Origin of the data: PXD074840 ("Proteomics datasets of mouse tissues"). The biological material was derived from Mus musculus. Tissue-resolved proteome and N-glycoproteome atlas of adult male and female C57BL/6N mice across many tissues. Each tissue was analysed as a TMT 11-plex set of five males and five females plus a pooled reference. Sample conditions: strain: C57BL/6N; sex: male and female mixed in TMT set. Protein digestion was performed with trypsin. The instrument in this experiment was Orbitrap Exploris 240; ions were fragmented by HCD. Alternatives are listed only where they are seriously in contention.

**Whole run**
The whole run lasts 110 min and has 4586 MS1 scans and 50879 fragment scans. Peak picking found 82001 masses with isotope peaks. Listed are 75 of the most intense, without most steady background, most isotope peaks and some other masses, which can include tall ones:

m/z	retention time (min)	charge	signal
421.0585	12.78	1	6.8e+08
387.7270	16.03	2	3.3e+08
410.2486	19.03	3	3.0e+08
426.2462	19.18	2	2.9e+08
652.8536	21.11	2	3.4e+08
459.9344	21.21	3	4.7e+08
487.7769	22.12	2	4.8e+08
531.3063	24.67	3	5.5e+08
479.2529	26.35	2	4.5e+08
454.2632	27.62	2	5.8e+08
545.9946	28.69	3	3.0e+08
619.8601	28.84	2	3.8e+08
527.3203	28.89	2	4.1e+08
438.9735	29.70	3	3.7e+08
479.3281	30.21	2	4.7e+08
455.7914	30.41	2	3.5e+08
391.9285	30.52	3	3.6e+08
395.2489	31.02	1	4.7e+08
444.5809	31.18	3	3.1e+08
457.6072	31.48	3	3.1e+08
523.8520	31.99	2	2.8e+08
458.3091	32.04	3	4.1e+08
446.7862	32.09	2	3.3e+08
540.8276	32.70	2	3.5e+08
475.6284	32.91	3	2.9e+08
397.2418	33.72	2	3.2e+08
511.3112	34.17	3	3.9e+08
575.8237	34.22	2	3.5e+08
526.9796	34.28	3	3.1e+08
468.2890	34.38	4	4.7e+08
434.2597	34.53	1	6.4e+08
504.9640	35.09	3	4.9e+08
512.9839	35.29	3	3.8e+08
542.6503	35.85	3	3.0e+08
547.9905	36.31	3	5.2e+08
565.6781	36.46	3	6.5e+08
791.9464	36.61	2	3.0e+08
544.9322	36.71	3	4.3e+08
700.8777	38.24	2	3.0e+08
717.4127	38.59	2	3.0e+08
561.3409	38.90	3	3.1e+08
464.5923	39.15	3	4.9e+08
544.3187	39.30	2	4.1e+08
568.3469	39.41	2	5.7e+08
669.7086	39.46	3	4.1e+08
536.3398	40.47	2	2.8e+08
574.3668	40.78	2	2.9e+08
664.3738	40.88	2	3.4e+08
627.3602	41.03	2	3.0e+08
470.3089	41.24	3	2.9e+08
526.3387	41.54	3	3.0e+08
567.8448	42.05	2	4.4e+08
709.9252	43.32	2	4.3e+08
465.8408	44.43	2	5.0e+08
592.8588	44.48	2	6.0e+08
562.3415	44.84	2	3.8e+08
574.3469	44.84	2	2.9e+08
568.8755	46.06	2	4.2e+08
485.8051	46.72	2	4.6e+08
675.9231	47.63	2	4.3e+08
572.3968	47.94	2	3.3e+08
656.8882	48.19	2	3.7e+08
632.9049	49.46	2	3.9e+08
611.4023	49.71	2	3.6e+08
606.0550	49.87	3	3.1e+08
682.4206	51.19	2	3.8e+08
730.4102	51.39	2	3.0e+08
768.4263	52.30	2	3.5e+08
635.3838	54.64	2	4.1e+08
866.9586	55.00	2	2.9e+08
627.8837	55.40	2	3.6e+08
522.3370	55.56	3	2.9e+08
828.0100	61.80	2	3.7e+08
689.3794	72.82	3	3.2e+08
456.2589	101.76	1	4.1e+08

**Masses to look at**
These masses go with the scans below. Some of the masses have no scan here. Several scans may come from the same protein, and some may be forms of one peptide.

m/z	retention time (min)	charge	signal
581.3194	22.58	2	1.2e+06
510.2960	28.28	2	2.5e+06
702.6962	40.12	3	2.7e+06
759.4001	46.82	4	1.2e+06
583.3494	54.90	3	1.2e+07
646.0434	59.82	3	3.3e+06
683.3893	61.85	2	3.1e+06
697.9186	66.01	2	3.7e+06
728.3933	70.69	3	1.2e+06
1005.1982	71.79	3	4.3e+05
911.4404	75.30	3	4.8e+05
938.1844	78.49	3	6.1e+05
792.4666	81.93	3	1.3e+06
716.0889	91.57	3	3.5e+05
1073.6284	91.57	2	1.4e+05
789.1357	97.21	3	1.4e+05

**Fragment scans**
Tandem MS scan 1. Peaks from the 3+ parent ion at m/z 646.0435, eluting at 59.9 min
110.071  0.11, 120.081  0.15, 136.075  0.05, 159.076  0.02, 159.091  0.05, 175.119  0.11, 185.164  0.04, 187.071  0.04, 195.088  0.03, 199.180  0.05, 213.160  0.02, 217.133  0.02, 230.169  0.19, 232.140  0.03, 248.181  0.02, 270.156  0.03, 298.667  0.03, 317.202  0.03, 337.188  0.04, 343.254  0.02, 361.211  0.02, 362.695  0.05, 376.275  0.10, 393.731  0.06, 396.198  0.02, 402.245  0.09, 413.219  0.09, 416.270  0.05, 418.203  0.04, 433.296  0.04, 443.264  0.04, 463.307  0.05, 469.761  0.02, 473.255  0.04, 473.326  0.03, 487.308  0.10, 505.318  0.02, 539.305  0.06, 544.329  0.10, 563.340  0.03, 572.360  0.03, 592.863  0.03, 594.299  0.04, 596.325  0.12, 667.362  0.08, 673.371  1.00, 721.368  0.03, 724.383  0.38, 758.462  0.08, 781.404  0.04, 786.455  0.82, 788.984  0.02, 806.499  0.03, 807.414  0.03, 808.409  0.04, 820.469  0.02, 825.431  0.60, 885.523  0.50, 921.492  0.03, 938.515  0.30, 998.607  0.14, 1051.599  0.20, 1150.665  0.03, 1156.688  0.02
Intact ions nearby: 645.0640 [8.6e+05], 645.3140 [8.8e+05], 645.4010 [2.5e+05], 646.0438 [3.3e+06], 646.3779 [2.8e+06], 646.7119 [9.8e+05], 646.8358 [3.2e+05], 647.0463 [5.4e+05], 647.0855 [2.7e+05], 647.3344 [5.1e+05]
Peaks accounted for:
175.119 y1
232.140 y2
402.245 y4
539.305 y5
270.156 y5^2
596.325 y6
298.667 y6^2
667.362 y7
724.383 y8
362.695 y8^2
825.431 y9
413.219 y9^2
938.515 y10
469.761 y10^2
1051.599 y11
1150.665 y12
317.202 b1
416.270 b2
487.308 b3
544.329 b4
673.371 b5
786.455 b6
885.523 b7
998.607 b8
807.414 y9-H2O
808.409 y9-NH3
921.492 y10-NH3
758.462 a6
159.076 internal-TG
185.164 internal-IV-CO
187.071 internal-GE
195.088 internal-GH
213.160 internal-IV
110.071 immonium H
230.169 tag ion
Sequence: [TMT6plex]-SVAGEIVLITGAGHGIGR
Confidence: very high
From: Estradiol 17-beta-dehydrogenase 11 (Hsd17b11, Q9EQ06)

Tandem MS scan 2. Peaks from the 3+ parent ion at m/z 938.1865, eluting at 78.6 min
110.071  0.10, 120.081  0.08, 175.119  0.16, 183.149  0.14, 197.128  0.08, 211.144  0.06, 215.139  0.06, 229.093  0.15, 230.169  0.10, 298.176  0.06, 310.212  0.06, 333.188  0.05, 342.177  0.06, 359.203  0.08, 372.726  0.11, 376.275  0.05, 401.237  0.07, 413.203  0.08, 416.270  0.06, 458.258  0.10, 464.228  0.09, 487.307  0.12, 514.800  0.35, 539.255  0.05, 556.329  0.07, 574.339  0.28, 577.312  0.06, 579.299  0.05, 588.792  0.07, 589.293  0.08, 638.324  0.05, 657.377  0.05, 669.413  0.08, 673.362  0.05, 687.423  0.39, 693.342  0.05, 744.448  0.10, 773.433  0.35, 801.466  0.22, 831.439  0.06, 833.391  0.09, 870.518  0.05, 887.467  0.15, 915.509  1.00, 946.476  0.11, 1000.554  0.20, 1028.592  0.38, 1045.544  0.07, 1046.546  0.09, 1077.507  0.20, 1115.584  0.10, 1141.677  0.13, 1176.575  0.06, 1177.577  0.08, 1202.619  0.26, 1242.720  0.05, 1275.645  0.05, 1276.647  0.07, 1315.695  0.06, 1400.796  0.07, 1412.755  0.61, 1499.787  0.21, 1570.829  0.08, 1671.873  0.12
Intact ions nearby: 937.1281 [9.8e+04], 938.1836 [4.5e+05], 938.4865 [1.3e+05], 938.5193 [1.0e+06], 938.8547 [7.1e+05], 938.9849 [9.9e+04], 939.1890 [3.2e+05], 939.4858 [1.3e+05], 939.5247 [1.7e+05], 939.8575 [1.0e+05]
Peaks accounted for:
175.119 y1
333.188 y3
464.228 y4
577.312 y5
773.433 y7
1000.554 y9
1115.584 y10
1202.619 y11
1315.695 y12
1412.755 y13
1499.787 y14
1570.829 y15
1671.873 y16
416.270 b2
487.307 b3
574.339 b4
687.423 b5
744.448 b6
801.466 b7
915.509 b8
1028.592 b9
1141.677 b10
1242.720 b11
1400.796 b13
556.329 b4-H2O
669.413 b5-H2O
183.149 internal-PI-CO
197.128 internal-PV
211.144 internal-PI
215.139 internal-IT
229.093 internal-GGN
298.176 internal-SPI
310.212 internal-PVL
342.177 internal-IGGN
413.203 internal-PISD
230.169 tag ion
Sequence: [TMT6plex]-SVASIGGNIITASPISDLNPVLMASR
Confidence: very high
From: Xanthine dehydrogenase/oxidase (Xdh, Q00519)

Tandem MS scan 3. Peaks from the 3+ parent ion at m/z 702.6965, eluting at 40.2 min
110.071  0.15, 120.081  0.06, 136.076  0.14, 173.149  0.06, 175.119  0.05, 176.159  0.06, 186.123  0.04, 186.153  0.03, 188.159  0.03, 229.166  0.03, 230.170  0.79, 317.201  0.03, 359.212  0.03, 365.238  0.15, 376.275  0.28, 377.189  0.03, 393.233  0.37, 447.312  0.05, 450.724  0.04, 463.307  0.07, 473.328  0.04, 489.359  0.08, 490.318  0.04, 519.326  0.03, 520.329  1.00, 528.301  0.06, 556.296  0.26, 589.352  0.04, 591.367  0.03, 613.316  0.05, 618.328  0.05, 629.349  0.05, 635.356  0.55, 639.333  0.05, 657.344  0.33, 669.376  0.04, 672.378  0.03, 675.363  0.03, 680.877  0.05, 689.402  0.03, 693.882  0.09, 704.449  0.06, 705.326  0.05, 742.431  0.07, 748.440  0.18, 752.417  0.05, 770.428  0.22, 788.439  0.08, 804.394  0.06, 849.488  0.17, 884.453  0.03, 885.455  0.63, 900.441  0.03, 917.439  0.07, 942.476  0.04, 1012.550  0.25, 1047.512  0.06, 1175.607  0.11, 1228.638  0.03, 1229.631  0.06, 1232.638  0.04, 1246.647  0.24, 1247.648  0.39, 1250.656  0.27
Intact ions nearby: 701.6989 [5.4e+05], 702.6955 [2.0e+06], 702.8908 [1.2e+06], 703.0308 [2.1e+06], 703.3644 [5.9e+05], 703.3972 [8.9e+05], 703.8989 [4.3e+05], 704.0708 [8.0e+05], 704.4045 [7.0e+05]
Peaks accounted for:
376.275 y1
377.189 b5^2
900.441 b6
450.724 b6^2
110.071 immonium H
120.081 immonium F
230.170 tag ion
Sequence: [TMT6plex]-AHADEFPLTTDSSEK[TMT6plex]
Confidence: low
From: Metalloreductase STEAP4 (Steap4, Q923B6), if the peptide is right

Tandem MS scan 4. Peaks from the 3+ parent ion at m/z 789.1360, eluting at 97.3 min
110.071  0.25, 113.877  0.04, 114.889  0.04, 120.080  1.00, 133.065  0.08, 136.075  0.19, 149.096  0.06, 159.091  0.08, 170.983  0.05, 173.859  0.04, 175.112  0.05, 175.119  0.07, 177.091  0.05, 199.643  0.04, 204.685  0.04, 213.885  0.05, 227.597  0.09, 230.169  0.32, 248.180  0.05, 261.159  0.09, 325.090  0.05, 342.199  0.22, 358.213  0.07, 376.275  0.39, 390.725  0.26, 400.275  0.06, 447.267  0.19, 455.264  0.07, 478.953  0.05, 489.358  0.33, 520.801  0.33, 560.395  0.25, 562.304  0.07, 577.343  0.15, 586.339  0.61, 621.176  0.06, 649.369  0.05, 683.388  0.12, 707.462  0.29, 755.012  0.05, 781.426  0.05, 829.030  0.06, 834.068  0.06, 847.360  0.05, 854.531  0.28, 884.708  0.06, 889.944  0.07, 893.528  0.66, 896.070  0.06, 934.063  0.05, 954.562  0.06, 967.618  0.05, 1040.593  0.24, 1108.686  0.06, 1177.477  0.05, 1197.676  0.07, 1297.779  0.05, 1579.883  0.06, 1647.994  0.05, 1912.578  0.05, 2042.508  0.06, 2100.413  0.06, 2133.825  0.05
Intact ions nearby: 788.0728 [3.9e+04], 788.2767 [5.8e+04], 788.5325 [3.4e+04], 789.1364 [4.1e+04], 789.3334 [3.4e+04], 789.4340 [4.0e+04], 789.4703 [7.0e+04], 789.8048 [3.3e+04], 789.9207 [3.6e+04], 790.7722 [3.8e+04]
Peaks accounted for:
376.275 y1
489.358 y2
560.395 y3
707.462 y4
854.531 y5
967.618 y6
400.275 b2
586.339 b4
683.388 b5
893.528 b7
1040.593 b8
261.159 internal-LF
358.213 internal-PLF
455.264 internal-PPLF
120.080 immonium F
230.169 tag ion
Sequence: [TMT6plex]-AVGEPPLFLASSIFFAIK[TMT6plex]
Confidence: very high
From: Xanthine dehydrogenase/oxidase (Xdh, Q00519)

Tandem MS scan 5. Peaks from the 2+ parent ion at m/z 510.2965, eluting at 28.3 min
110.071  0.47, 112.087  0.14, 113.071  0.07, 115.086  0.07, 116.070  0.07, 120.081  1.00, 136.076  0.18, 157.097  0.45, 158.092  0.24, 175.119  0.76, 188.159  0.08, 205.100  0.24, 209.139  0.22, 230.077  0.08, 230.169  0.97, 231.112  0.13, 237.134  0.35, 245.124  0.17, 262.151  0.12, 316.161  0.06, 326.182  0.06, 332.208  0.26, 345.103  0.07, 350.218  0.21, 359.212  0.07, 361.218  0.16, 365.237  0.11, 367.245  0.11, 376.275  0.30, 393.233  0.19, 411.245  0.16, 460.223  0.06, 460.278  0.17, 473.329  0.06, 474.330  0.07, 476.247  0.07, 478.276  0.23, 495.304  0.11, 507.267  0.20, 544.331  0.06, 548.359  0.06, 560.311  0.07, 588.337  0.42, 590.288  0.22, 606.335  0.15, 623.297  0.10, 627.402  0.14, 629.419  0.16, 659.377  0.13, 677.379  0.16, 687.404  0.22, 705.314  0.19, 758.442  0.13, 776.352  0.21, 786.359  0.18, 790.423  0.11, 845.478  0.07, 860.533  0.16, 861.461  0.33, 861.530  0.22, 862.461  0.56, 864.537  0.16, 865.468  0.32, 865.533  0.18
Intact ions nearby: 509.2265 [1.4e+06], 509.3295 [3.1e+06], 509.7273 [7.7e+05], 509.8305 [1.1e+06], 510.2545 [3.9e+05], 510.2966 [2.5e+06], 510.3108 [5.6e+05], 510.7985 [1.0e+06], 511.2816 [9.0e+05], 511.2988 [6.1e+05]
Peaks accounted for:
175.119 y1
262.151 y2
560.311 y5
659.377 y6
460.278 b2
588.337 b3
687.404 b4
758.442 b5
845.478 b6
158.092 y1-NH3
245.124 y2-NH3
316.161 y3-NH3
112.087 immonium R-NH3
230.169 tag ion
Sequence: [TMT6plex]-MVQVASR
Confidence: very high
From: Xanthine dehydrogenase/oxidase (Xdh, Q00519)

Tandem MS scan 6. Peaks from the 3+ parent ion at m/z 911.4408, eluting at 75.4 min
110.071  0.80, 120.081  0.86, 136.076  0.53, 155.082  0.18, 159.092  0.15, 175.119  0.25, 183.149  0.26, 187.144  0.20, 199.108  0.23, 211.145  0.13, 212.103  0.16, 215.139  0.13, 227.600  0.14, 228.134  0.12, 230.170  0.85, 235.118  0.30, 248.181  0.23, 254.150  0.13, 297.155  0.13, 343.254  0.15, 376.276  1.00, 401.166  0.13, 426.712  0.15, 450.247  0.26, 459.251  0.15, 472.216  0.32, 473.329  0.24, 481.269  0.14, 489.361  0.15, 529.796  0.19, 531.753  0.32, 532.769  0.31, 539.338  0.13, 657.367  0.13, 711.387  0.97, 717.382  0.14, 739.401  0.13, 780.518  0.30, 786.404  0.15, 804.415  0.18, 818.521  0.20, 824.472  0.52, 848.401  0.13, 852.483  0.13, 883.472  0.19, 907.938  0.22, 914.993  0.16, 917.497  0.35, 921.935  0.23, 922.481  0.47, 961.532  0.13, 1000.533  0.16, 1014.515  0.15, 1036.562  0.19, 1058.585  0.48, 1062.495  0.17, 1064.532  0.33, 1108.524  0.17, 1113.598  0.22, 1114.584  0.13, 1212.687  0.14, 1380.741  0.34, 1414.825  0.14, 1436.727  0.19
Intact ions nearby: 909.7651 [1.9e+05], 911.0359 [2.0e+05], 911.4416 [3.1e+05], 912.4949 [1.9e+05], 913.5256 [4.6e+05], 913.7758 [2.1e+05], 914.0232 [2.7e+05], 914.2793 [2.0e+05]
Peaks accounted for:
175.119 y1
883.472 y7
1014.515 y8
1380.741 y12
472.216 b7^2
110.071 immonium H
120.081 immonium F
136.076 immonium Y
230.170 tag ion
Sequence: [TMT6plex]-SHGSQC[Carbamidomethyl]GFC[Carbamidomethyl]TPGIVMSMYTLLR isolated at M+1
Confidence: moderate
From: Xanthine dehydrogenase/oxidase (Xdh, Q00519), if the peptide is right

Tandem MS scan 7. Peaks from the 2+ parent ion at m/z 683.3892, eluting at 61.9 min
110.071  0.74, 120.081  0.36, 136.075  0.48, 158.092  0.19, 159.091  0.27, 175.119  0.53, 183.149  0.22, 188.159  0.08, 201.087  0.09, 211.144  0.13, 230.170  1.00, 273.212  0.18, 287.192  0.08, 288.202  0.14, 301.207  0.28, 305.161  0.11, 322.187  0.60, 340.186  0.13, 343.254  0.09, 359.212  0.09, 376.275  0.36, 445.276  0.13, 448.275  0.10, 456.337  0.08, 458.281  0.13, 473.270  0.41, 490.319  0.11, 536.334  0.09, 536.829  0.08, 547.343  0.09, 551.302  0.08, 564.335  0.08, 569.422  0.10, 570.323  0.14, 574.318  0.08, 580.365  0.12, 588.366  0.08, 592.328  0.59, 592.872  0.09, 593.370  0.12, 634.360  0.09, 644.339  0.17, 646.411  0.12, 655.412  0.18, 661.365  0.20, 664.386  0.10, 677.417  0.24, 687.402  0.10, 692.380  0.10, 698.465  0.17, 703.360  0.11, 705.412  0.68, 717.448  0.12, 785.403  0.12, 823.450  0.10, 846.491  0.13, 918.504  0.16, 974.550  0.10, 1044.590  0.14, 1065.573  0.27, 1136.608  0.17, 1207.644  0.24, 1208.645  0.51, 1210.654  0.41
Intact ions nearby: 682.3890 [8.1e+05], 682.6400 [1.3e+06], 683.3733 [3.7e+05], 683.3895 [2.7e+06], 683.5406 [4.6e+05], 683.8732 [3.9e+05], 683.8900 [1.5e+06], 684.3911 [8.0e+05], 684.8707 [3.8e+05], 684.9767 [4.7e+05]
Peaks accounted for:
175.119 y1
322.187 y2
661.365 y5
918.504 y8
1065.573 y9
301.207 b1
448.275 b2
592.328 b4
705.412 b5
1044.590 b8
158.092 y1-NH3
305.161 y2-NH3
644.339 y5-NH3
574.318 b4-H2O
687.402 b5-H2O
273.212 a1
564.335 a4
677.417 a5
340.186 internal-PIE
120.081 immonium F
230.170 tag ion
Sequence: [TMT6plex]-AFGSIPIEFR
Confidence: very high
From: Xanthine dehydrogenase/oxidase (Xdh, Q00519)

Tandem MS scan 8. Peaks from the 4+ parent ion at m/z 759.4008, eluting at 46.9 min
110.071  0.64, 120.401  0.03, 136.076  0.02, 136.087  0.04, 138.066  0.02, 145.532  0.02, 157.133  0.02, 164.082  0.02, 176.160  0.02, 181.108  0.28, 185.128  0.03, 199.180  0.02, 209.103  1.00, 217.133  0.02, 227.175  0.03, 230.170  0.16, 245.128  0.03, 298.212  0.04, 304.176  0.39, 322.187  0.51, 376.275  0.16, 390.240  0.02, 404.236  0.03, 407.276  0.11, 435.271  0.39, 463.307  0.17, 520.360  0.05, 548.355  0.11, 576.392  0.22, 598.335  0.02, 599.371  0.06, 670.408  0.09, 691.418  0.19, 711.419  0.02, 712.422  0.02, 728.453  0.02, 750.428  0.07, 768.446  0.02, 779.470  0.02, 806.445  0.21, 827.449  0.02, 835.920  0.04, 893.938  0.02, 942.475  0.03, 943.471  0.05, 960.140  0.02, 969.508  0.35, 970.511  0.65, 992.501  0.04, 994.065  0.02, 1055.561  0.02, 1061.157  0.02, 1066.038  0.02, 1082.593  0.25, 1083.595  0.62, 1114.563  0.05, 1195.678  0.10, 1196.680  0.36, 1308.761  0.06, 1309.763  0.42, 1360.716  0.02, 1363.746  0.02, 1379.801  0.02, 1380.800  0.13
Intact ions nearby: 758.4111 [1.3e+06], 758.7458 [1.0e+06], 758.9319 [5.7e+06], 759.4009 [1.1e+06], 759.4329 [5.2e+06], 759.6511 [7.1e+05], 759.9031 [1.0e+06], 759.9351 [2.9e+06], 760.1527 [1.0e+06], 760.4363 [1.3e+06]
Peaks accounted for:
376.275 y1
768.446 y5
835.920 y12^2
992.501 y15^2
1066.038 y16^2
1114.563 y17^2
599.371 b4
670.408 b5
404.236 b6^2
750.428 y5-H2O
110.071 immonium H
136.076 immonium Y
230.170 tag ion
Sequence: [TMT6plex]-LGAQAHPFVVDC[Carbamidomethyl]SQREEIYSAAK[TMT6plex]
Confidence: high
From: Estradiol 17-beta-dehydrogenase 11 (Hsd17b11, Q9EQ06)

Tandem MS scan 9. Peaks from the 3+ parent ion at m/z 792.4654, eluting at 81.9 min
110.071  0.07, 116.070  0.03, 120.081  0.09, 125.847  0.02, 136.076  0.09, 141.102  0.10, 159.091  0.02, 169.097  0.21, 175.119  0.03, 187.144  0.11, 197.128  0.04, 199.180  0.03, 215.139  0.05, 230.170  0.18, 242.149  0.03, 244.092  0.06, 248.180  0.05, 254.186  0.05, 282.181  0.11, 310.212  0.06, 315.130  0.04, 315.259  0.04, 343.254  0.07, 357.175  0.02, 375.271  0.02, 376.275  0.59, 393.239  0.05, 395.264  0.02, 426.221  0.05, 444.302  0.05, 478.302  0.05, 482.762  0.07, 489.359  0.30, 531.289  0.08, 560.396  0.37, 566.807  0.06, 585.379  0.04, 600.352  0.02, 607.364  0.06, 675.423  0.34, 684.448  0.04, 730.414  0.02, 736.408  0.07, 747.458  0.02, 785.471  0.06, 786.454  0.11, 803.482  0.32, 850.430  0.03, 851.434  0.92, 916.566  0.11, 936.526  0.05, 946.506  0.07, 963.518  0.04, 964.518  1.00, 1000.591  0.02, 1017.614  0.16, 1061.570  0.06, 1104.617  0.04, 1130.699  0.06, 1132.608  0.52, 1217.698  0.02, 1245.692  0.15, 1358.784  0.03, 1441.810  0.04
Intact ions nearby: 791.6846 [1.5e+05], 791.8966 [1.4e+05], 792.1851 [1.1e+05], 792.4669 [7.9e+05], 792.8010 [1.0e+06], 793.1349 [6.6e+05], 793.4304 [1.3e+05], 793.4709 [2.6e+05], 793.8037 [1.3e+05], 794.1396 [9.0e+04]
Peaks accounted for:
376.275 y1
489.359 y2
560.396 y3
675.423 y4
803.482 y5
916.566 y6
1017.614 y7
1130.699 y8
343.254 b1
444.302 b2
607.364 b3
736.408 b4
851.434 b5
964.518 b6
1061.570 b7
1132.608 b8
1245.692 b9
1358.784 b10
785.471 y5-H2O
393.239 y5-H2O^2
1000.591 y7-NH3
946.506 b6-H2O
1441.810 b11-H2O
315.259 a1
936.526 a6
1104.617 a8
1217.698 a9
786.454 precursor-H2O^3
141.102 internal-PA-CO
169.097 internal-PA
187.144 internal-IT-CO
197.128 internal-IT-H2O
215.139 internal-IT
242.149 internal-IQ
244.092 internal-QD
282.181 internal-LPA
315.130 internal-QDA
357.175 internal-IQD
395.264 internal-LPAI
136.076 immonium Y
230.170 tag ion
Sequence: [TMT6plex]-ITYEDLPAIITIQDAIK[TMT6plex]
Confidence: very high
From: Xanthine dehydrogenase/oxidase (Xdh, Q00519)

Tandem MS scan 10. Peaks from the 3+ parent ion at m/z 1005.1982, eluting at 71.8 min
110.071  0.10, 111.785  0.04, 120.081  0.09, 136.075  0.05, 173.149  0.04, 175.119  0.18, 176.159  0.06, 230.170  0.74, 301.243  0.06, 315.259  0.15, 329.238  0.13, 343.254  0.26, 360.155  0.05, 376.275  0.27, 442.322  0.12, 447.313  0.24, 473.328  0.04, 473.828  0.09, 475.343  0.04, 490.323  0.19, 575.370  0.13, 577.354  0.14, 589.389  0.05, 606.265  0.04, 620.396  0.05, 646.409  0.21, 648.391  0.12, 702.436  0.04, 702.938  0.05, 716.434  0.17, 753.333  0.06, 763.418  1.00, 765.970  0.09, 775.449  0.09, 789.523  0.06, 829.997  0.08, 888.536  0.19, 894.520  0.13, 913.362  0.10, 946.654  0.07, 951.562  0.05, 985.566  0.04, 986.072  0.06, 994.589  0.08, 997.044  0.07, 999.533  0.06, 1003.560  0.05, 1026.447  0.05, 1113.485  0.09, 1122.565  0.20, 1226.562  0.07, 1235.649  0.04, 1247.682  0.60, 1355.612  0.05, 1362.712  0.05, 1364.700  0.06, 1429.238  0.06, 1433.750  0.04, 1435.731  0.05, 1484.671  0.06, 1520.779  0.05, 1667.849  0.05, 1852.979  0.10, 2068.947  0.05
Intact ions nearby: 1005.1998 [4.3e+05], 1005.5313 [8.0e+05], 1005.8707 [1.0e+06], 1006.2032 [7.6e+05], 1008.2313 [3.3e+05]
Peaks accounted for:
175.119 y1
606.265 y6
753.333 y7
913.362 y8
1026.447 y9
1113.485 y10
1226.562 y11
1355.612 y12
329.238 b1
442.322 b2
589.389 b3
946.654 b4
473.828 b4^2
716.434 b9^2
765.970 b10^2
829.997 b11^2
894.520 b12^2
1362.712 b21^2
985.566 b14-H2O^2
986.072 b14-NH3^2
301.243 a1
999.533 precursor-NH3^3
120.081 immonium F
230.170 tag ion
Sequence: [TMT6plex]-VLFK[TMT6plex]PGTTEVQELSLC[Carbamidomethyl]FGGMADR
Confidence: very high
From: Xanthine dehydrogenase/oxidase (Xdh, Q00519)

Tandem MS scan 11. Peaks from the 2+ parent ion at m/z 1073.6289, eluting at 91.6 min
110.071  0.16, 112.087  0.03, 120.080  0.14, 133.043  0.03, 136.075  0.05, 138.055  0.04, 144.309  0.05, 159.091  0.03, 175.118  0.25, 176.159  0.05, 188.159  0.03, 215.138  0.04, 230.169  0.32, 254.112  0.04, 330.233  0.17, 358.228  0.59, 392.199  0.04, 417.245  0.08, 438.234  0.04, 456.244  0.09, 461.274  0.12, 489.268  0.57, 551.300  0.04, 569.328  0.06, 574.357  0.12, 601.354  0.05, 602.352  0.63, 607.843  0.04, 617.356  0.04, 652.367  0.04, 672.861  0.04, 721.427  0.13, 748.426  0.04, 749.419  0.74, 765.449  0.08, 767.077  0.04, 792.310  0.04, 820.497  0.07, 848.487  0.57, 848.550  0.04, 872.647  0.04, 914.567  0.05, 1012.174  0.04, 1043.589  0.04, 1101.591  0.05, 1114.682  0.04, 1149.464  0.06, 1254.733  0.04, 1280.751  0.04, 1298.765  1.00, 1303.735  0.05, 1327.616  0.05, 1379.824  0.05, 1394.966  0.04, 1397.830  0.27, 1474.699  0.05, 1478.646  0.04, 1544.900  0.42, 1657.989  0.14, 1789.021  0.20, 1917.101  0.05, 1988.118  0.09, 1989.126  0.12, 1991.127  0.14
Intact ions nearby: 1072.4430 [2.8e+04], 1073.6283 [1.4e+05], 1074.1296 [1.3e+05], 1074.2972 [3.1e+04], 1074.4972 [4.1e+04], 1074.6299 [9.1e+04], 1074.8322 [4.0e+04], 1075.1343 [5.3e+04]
Peaks accounted for:
175.118 y1
417.245 y3
617.356 y5
914.567 y8
1114.682 y10
601.354 y11^2
1298.765 y12
1397.830 y13
1544.900 y14
1657.989 y15
1789.021 y16
358.228 b1
489.268 b2
602.352 b3
749.419 b4
848.487 b5
1303.735 b10
1280.751 y12-H2O
1379.824 y13-H2O
820.497 y15-H2O^2
1101.591 b8-H2O
330.233 a1
461.274 a2
574.357 a3
721.427 a4
215.138 internal-LT
392.199 internal-MIF
456.244 internal-PSSIA
569.328 internal-PSSIAL
112.087 immonium R-NH3
120.080 immonium F
230.169 tag ion
Sequence: [TMT6plex]-QMIFVPSSIALLTVLER
Confidence: very high
From: Estradiol 17-beta-dehydrogenase 11 (Hsd17b11, Q9EQ06)

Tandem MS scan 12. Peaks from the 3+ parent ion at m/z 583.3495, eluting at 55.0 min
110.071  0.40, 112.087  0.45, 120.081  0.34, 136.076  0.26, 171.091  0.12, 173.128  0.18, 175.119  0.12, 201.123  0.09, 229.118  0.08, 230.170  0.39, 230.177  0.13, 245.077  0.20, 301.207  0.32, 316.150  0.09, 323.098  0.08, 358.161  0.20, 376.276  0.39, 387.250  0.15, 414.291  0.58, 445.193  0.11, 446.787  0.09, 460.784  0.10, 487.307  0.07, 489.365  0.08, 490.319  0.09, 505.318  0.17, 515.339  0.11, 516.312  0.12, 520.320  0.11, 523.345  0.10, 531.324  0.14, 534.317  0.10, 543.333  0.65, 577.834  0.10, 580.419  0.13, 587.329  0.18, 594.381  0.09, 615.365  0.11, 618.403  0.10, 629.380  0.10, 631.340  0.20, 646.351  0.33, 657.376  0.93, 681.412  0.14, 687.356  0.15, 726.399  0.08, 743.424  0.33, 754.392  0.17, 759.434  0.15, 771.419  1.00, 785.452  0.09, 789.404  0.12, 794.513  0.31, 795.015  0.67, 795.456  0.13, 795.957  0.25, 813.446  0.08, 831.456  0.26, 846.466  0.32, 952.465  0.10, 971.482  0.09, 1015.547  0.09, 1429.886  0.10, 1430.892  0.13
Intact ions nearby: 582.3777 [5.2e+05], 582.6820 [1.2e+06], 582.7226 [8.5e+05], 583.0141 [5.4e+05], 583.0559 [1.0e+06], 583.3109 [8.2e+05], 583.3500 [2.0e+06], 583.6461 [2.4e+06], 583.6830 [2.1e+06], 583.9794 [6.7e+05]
Peaks accounted for:
376.276 y1
523.345 y2
594.381 y3
681.412 y4
387.250 b3^2
460.784 b4^2
534.317 b5^2
577.834 b6^2
120.081 immonium F
230.170 tag ion
Sequence: [TMT6plex]-K[TMT6plex]GEFFSAFK[TMT6plex]
Confidence: high
From: Xanthine dehydrogenase/oxidase (Xdh, Q00519)

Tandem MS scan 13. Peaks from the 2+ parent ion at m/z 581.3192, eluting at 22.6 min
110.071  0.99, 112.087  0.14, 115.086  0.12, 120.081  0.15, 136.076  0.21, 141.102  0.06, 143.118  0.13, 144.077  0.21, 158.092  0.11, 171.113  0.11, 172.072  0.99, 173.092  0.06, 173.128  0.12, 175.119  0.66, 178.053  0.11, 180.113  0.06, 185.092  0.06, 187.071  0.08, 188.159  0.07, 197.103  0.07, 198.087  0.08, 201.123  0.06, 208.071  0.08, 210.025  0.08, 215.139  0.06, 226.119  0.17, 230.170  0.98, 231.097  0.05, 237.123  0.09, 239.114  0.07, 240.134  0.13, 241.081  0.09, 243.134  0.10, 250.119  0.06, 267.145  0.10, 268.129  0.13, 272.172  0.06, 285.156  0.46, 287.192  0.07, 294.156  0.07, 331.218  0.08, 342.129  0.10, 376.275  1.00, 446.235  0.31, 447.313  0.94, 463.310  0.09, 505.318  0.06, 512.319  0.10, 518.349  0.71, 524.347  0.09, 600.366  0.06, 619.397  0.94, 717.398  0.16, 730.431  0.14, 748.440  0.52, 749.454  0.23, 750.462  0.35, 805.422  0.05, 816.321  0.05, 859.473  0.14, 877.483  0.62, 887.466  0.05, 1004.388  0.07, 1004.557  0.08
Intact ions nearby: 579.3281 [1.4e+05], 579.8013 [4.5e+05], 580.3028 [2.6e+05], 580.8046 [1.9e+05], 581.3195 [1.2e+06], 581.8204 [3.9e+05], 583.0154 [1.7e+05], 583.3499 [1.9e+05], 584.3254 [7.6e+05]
Peaks accounted for:
376.275 y1
447.313 y2
518.349 y3
619.397 y4
748.440 y5
877.483 y6
172.072 b2
285.156 b3
730.431 y5-H2O
859.473 y6-H2O
267.145 b3-H2O
268.129 b3-NH3
144.077 a2
143.118 internal-GI-CO
171.113 internal-GI
173.092 internal-TA
215.139 internal-IE-CO
231.097 internal-ET
243.134 internal-IE
230.170 tag ion
Sequence: NGIEETAAK[TMT6plex]
Confidence: very high
From: Estradiol 17-beta-dehydrogenase 11 (Hsd17b11, Q9EQ06)

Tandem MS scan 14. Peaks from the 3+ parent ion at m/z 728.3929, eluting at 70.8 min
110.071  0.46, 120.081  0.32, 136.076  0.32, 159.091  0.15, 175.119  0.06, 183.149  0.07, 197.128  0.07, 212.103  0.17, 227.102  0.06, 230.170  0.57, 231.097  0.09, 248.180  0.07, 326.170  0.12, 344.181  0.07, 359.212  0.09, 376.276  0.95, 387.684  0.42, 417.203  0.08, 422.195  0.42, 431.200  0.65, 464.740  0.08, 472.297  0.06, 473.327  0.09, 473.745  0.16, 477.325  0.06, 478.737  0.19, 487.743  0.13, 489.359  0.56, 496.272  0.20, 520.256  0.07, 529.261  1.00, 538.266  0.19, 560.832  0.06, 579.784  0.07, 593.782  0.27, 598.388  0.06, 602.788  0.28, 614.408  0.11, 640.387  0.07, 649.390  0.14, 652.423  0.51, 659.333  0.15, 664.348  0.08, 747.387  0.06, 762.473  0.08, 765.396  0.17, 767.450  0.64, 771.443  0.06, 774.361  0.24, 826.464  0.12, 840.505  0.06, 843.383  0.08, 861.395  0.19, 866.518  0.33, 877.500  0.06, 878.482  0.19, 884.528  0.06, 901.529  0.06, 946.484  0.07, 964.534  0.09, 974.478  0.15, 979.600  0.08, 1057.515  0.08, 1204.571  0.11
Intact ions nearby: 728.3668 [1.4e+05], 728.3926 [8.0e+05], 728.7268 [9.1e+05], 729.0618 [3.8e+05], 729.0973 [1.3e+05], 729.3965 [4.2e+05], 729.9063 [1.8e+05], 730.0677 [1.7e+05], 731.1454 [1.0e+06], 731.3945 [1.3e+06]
Peaks accounted for:
376.276 y1
489.359 y2
652.423 y3
767.450 y4
866.518 y5
979.600 y6
359.212 b1
496.272 b2
659.333 b3
774.361 b4
387.684 b4^2
861.395 b5
431.200 b5^2
974.478 b6
487.743 b6^2
538.266 b7^2
1204.571 b8
602.788 b8^2
843.383 b5-H2O
422.195 b5-H2O^2
478.737 b6-H2O^2
1057.515 b7-H2O
529.261 b7-H2O^2
593.782 b8-H2O^2
946.484 a6
231.097 internal-TE
326.170 internal-LTE-H2O
344.181 internal-LTE
110.071 immonium H
136.076 immonium Y
230.170 tag ion
Sequence: [TMT6plex]-EHYDSLTELVDYLK[TMT6plex]
Confidence: very high
From: Metalloreductase STEAP4 (Steap4, Q923B6)

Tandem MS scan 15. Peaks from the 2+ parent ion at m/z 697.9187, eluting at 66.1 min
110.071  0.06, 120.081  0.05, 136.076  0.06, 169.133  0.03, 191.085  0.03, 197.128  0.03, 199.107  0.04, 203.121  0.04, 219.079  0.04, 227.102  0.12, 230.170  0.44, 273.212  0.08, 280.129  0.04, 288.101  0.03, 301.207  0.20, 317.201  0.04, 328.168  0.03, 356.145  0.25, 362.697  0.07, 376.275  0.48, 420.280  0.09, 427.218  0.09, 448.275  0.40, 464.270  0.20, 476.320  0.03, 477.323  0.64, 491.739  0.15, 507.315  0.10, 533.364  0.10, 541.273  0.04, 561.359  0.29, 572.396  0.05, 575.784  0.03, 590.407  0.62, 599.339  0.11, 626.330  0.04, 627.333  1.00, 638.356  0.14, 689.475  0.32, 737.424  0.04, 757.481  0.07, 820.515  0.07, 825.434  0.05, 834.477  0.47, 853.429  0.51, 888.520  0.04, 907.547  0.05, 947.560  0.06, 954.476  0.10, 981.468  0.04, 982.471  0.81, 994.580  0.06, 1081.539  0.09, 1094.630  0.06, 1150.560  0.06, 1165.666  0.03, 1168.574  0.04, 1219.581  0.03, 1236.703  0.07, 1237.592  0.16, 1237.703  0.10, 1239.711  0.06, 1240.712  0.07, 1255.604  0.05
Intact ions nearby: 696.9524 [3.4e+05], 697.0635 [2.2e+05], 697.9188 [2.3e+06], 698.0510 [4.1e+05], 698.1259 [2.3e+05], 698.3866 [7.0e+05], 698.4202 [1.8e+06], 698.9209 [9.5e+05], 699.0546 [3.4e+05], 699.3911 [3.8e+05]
Peaks accounted for:
376.275 y1
507.315 y2
638.356 y3
737.424 y4
834.477 y5
947.560 y6
1094.630 y7
301.207 b1
448.275 b2
561.359 b3
757.481 b5
888.520 b6
273.212 a1
420.280 a2
533.364 a3
328.168 internal-PVM
120.081 immonium F
230.170 tag ion
Sequence: [TMT6plex]-AFLPVMMK[TMT6plex]
Confidence: very high
From: Estradiol 17-beta-dehydrogenase 11 (Hsd17b11, Q9EQ06)

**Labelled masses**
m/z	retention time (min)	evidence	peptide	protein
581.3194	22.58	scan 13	NGIEETAAK[TMT6plex]	Hsd17b11
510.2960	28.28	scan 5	[TMT6plex]-MVQVASR	Xdh
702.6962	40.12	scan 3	[TMT6plex]-AHADEFPLTTDSSEK[TMT6plex] (uncertain)	Steap4, if the peptide is right
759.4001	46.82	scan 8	[TMT6plex]-LGAQAHPFVVDC[Carbamidomethyl]SQREEIYSAAK[TMT6plex]	Hsd17b11
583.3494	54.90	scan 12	[TMT6plex]-K[TMT6plex]GEFFSAFK[TMT6plex]	Xdh
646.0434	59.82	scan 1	[TMT6plex]-SVAGEIVLITGAGHGIGR	Hsd17b11
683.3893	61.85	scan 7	[TMT6plex]-AFGSIPIEFR	Xdh
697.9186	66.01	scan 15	[TMT6plex]-AFLPVMMK[TMT6plex]	Hsd17b11
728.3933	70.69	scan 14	[TMT6plex]-EHYDSLTELVDYLK[TMT6plex]	Steap4
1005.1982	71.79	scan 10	[TMT6plex]-VLFK[TMT6plex]PGTTEVQELSLC[Carbamidomethyl]FGGMADR	Xdh
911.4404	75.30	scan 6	[TMT6plex]-SHGSQC[Carbamidomethyl]GFC[Carbamidomethyl]TPGIVMSMYTLLR isolated at M+1 (uncertain)	Xdh, if the peptide is right
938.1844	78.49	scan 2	[TMT6plex]-SVASIGGNIITASPISDLNPVLMASR	Xdh
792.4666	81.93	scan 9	[TMT6plex]-ITYEDLPAIITIQDAIK[TMT6plex]	Xdh
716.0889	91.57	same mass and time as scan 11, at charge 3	[TMT6plex]-QMIFVPSSIALLTVLER	Hsd17b11
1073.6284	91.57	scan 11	[TMT6plex]-QMIFVPSSIALLTVLER	Hsd17b11
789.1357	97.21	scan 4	[TMT6plex]-AVGEPPLFLASSIFFAIK[TMT6plex]	Xdh

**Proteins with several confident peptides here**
- Scans 1, 8, 11, 13 and 15: 5 peptides of Estradiol 17-beta-dehydrogenase 11 (Hsd17b11, Q9EQ06). These scans cover residues 33-50, 71-79, 83-105, 154-161 and 255-271 of its 298 residues.
- Scans 2, 4, 5, 7, 9, 10 and 12: 7 peptides of Xanthine dehydrogenase/oxidase (Xdh, Q00519). These scans cover residues 346-371, 416-424, 442-464, 690-706, 1049-1055, 1234-1243 and 1261-1278 of its 1335 residues. Scan 6 may belong here too.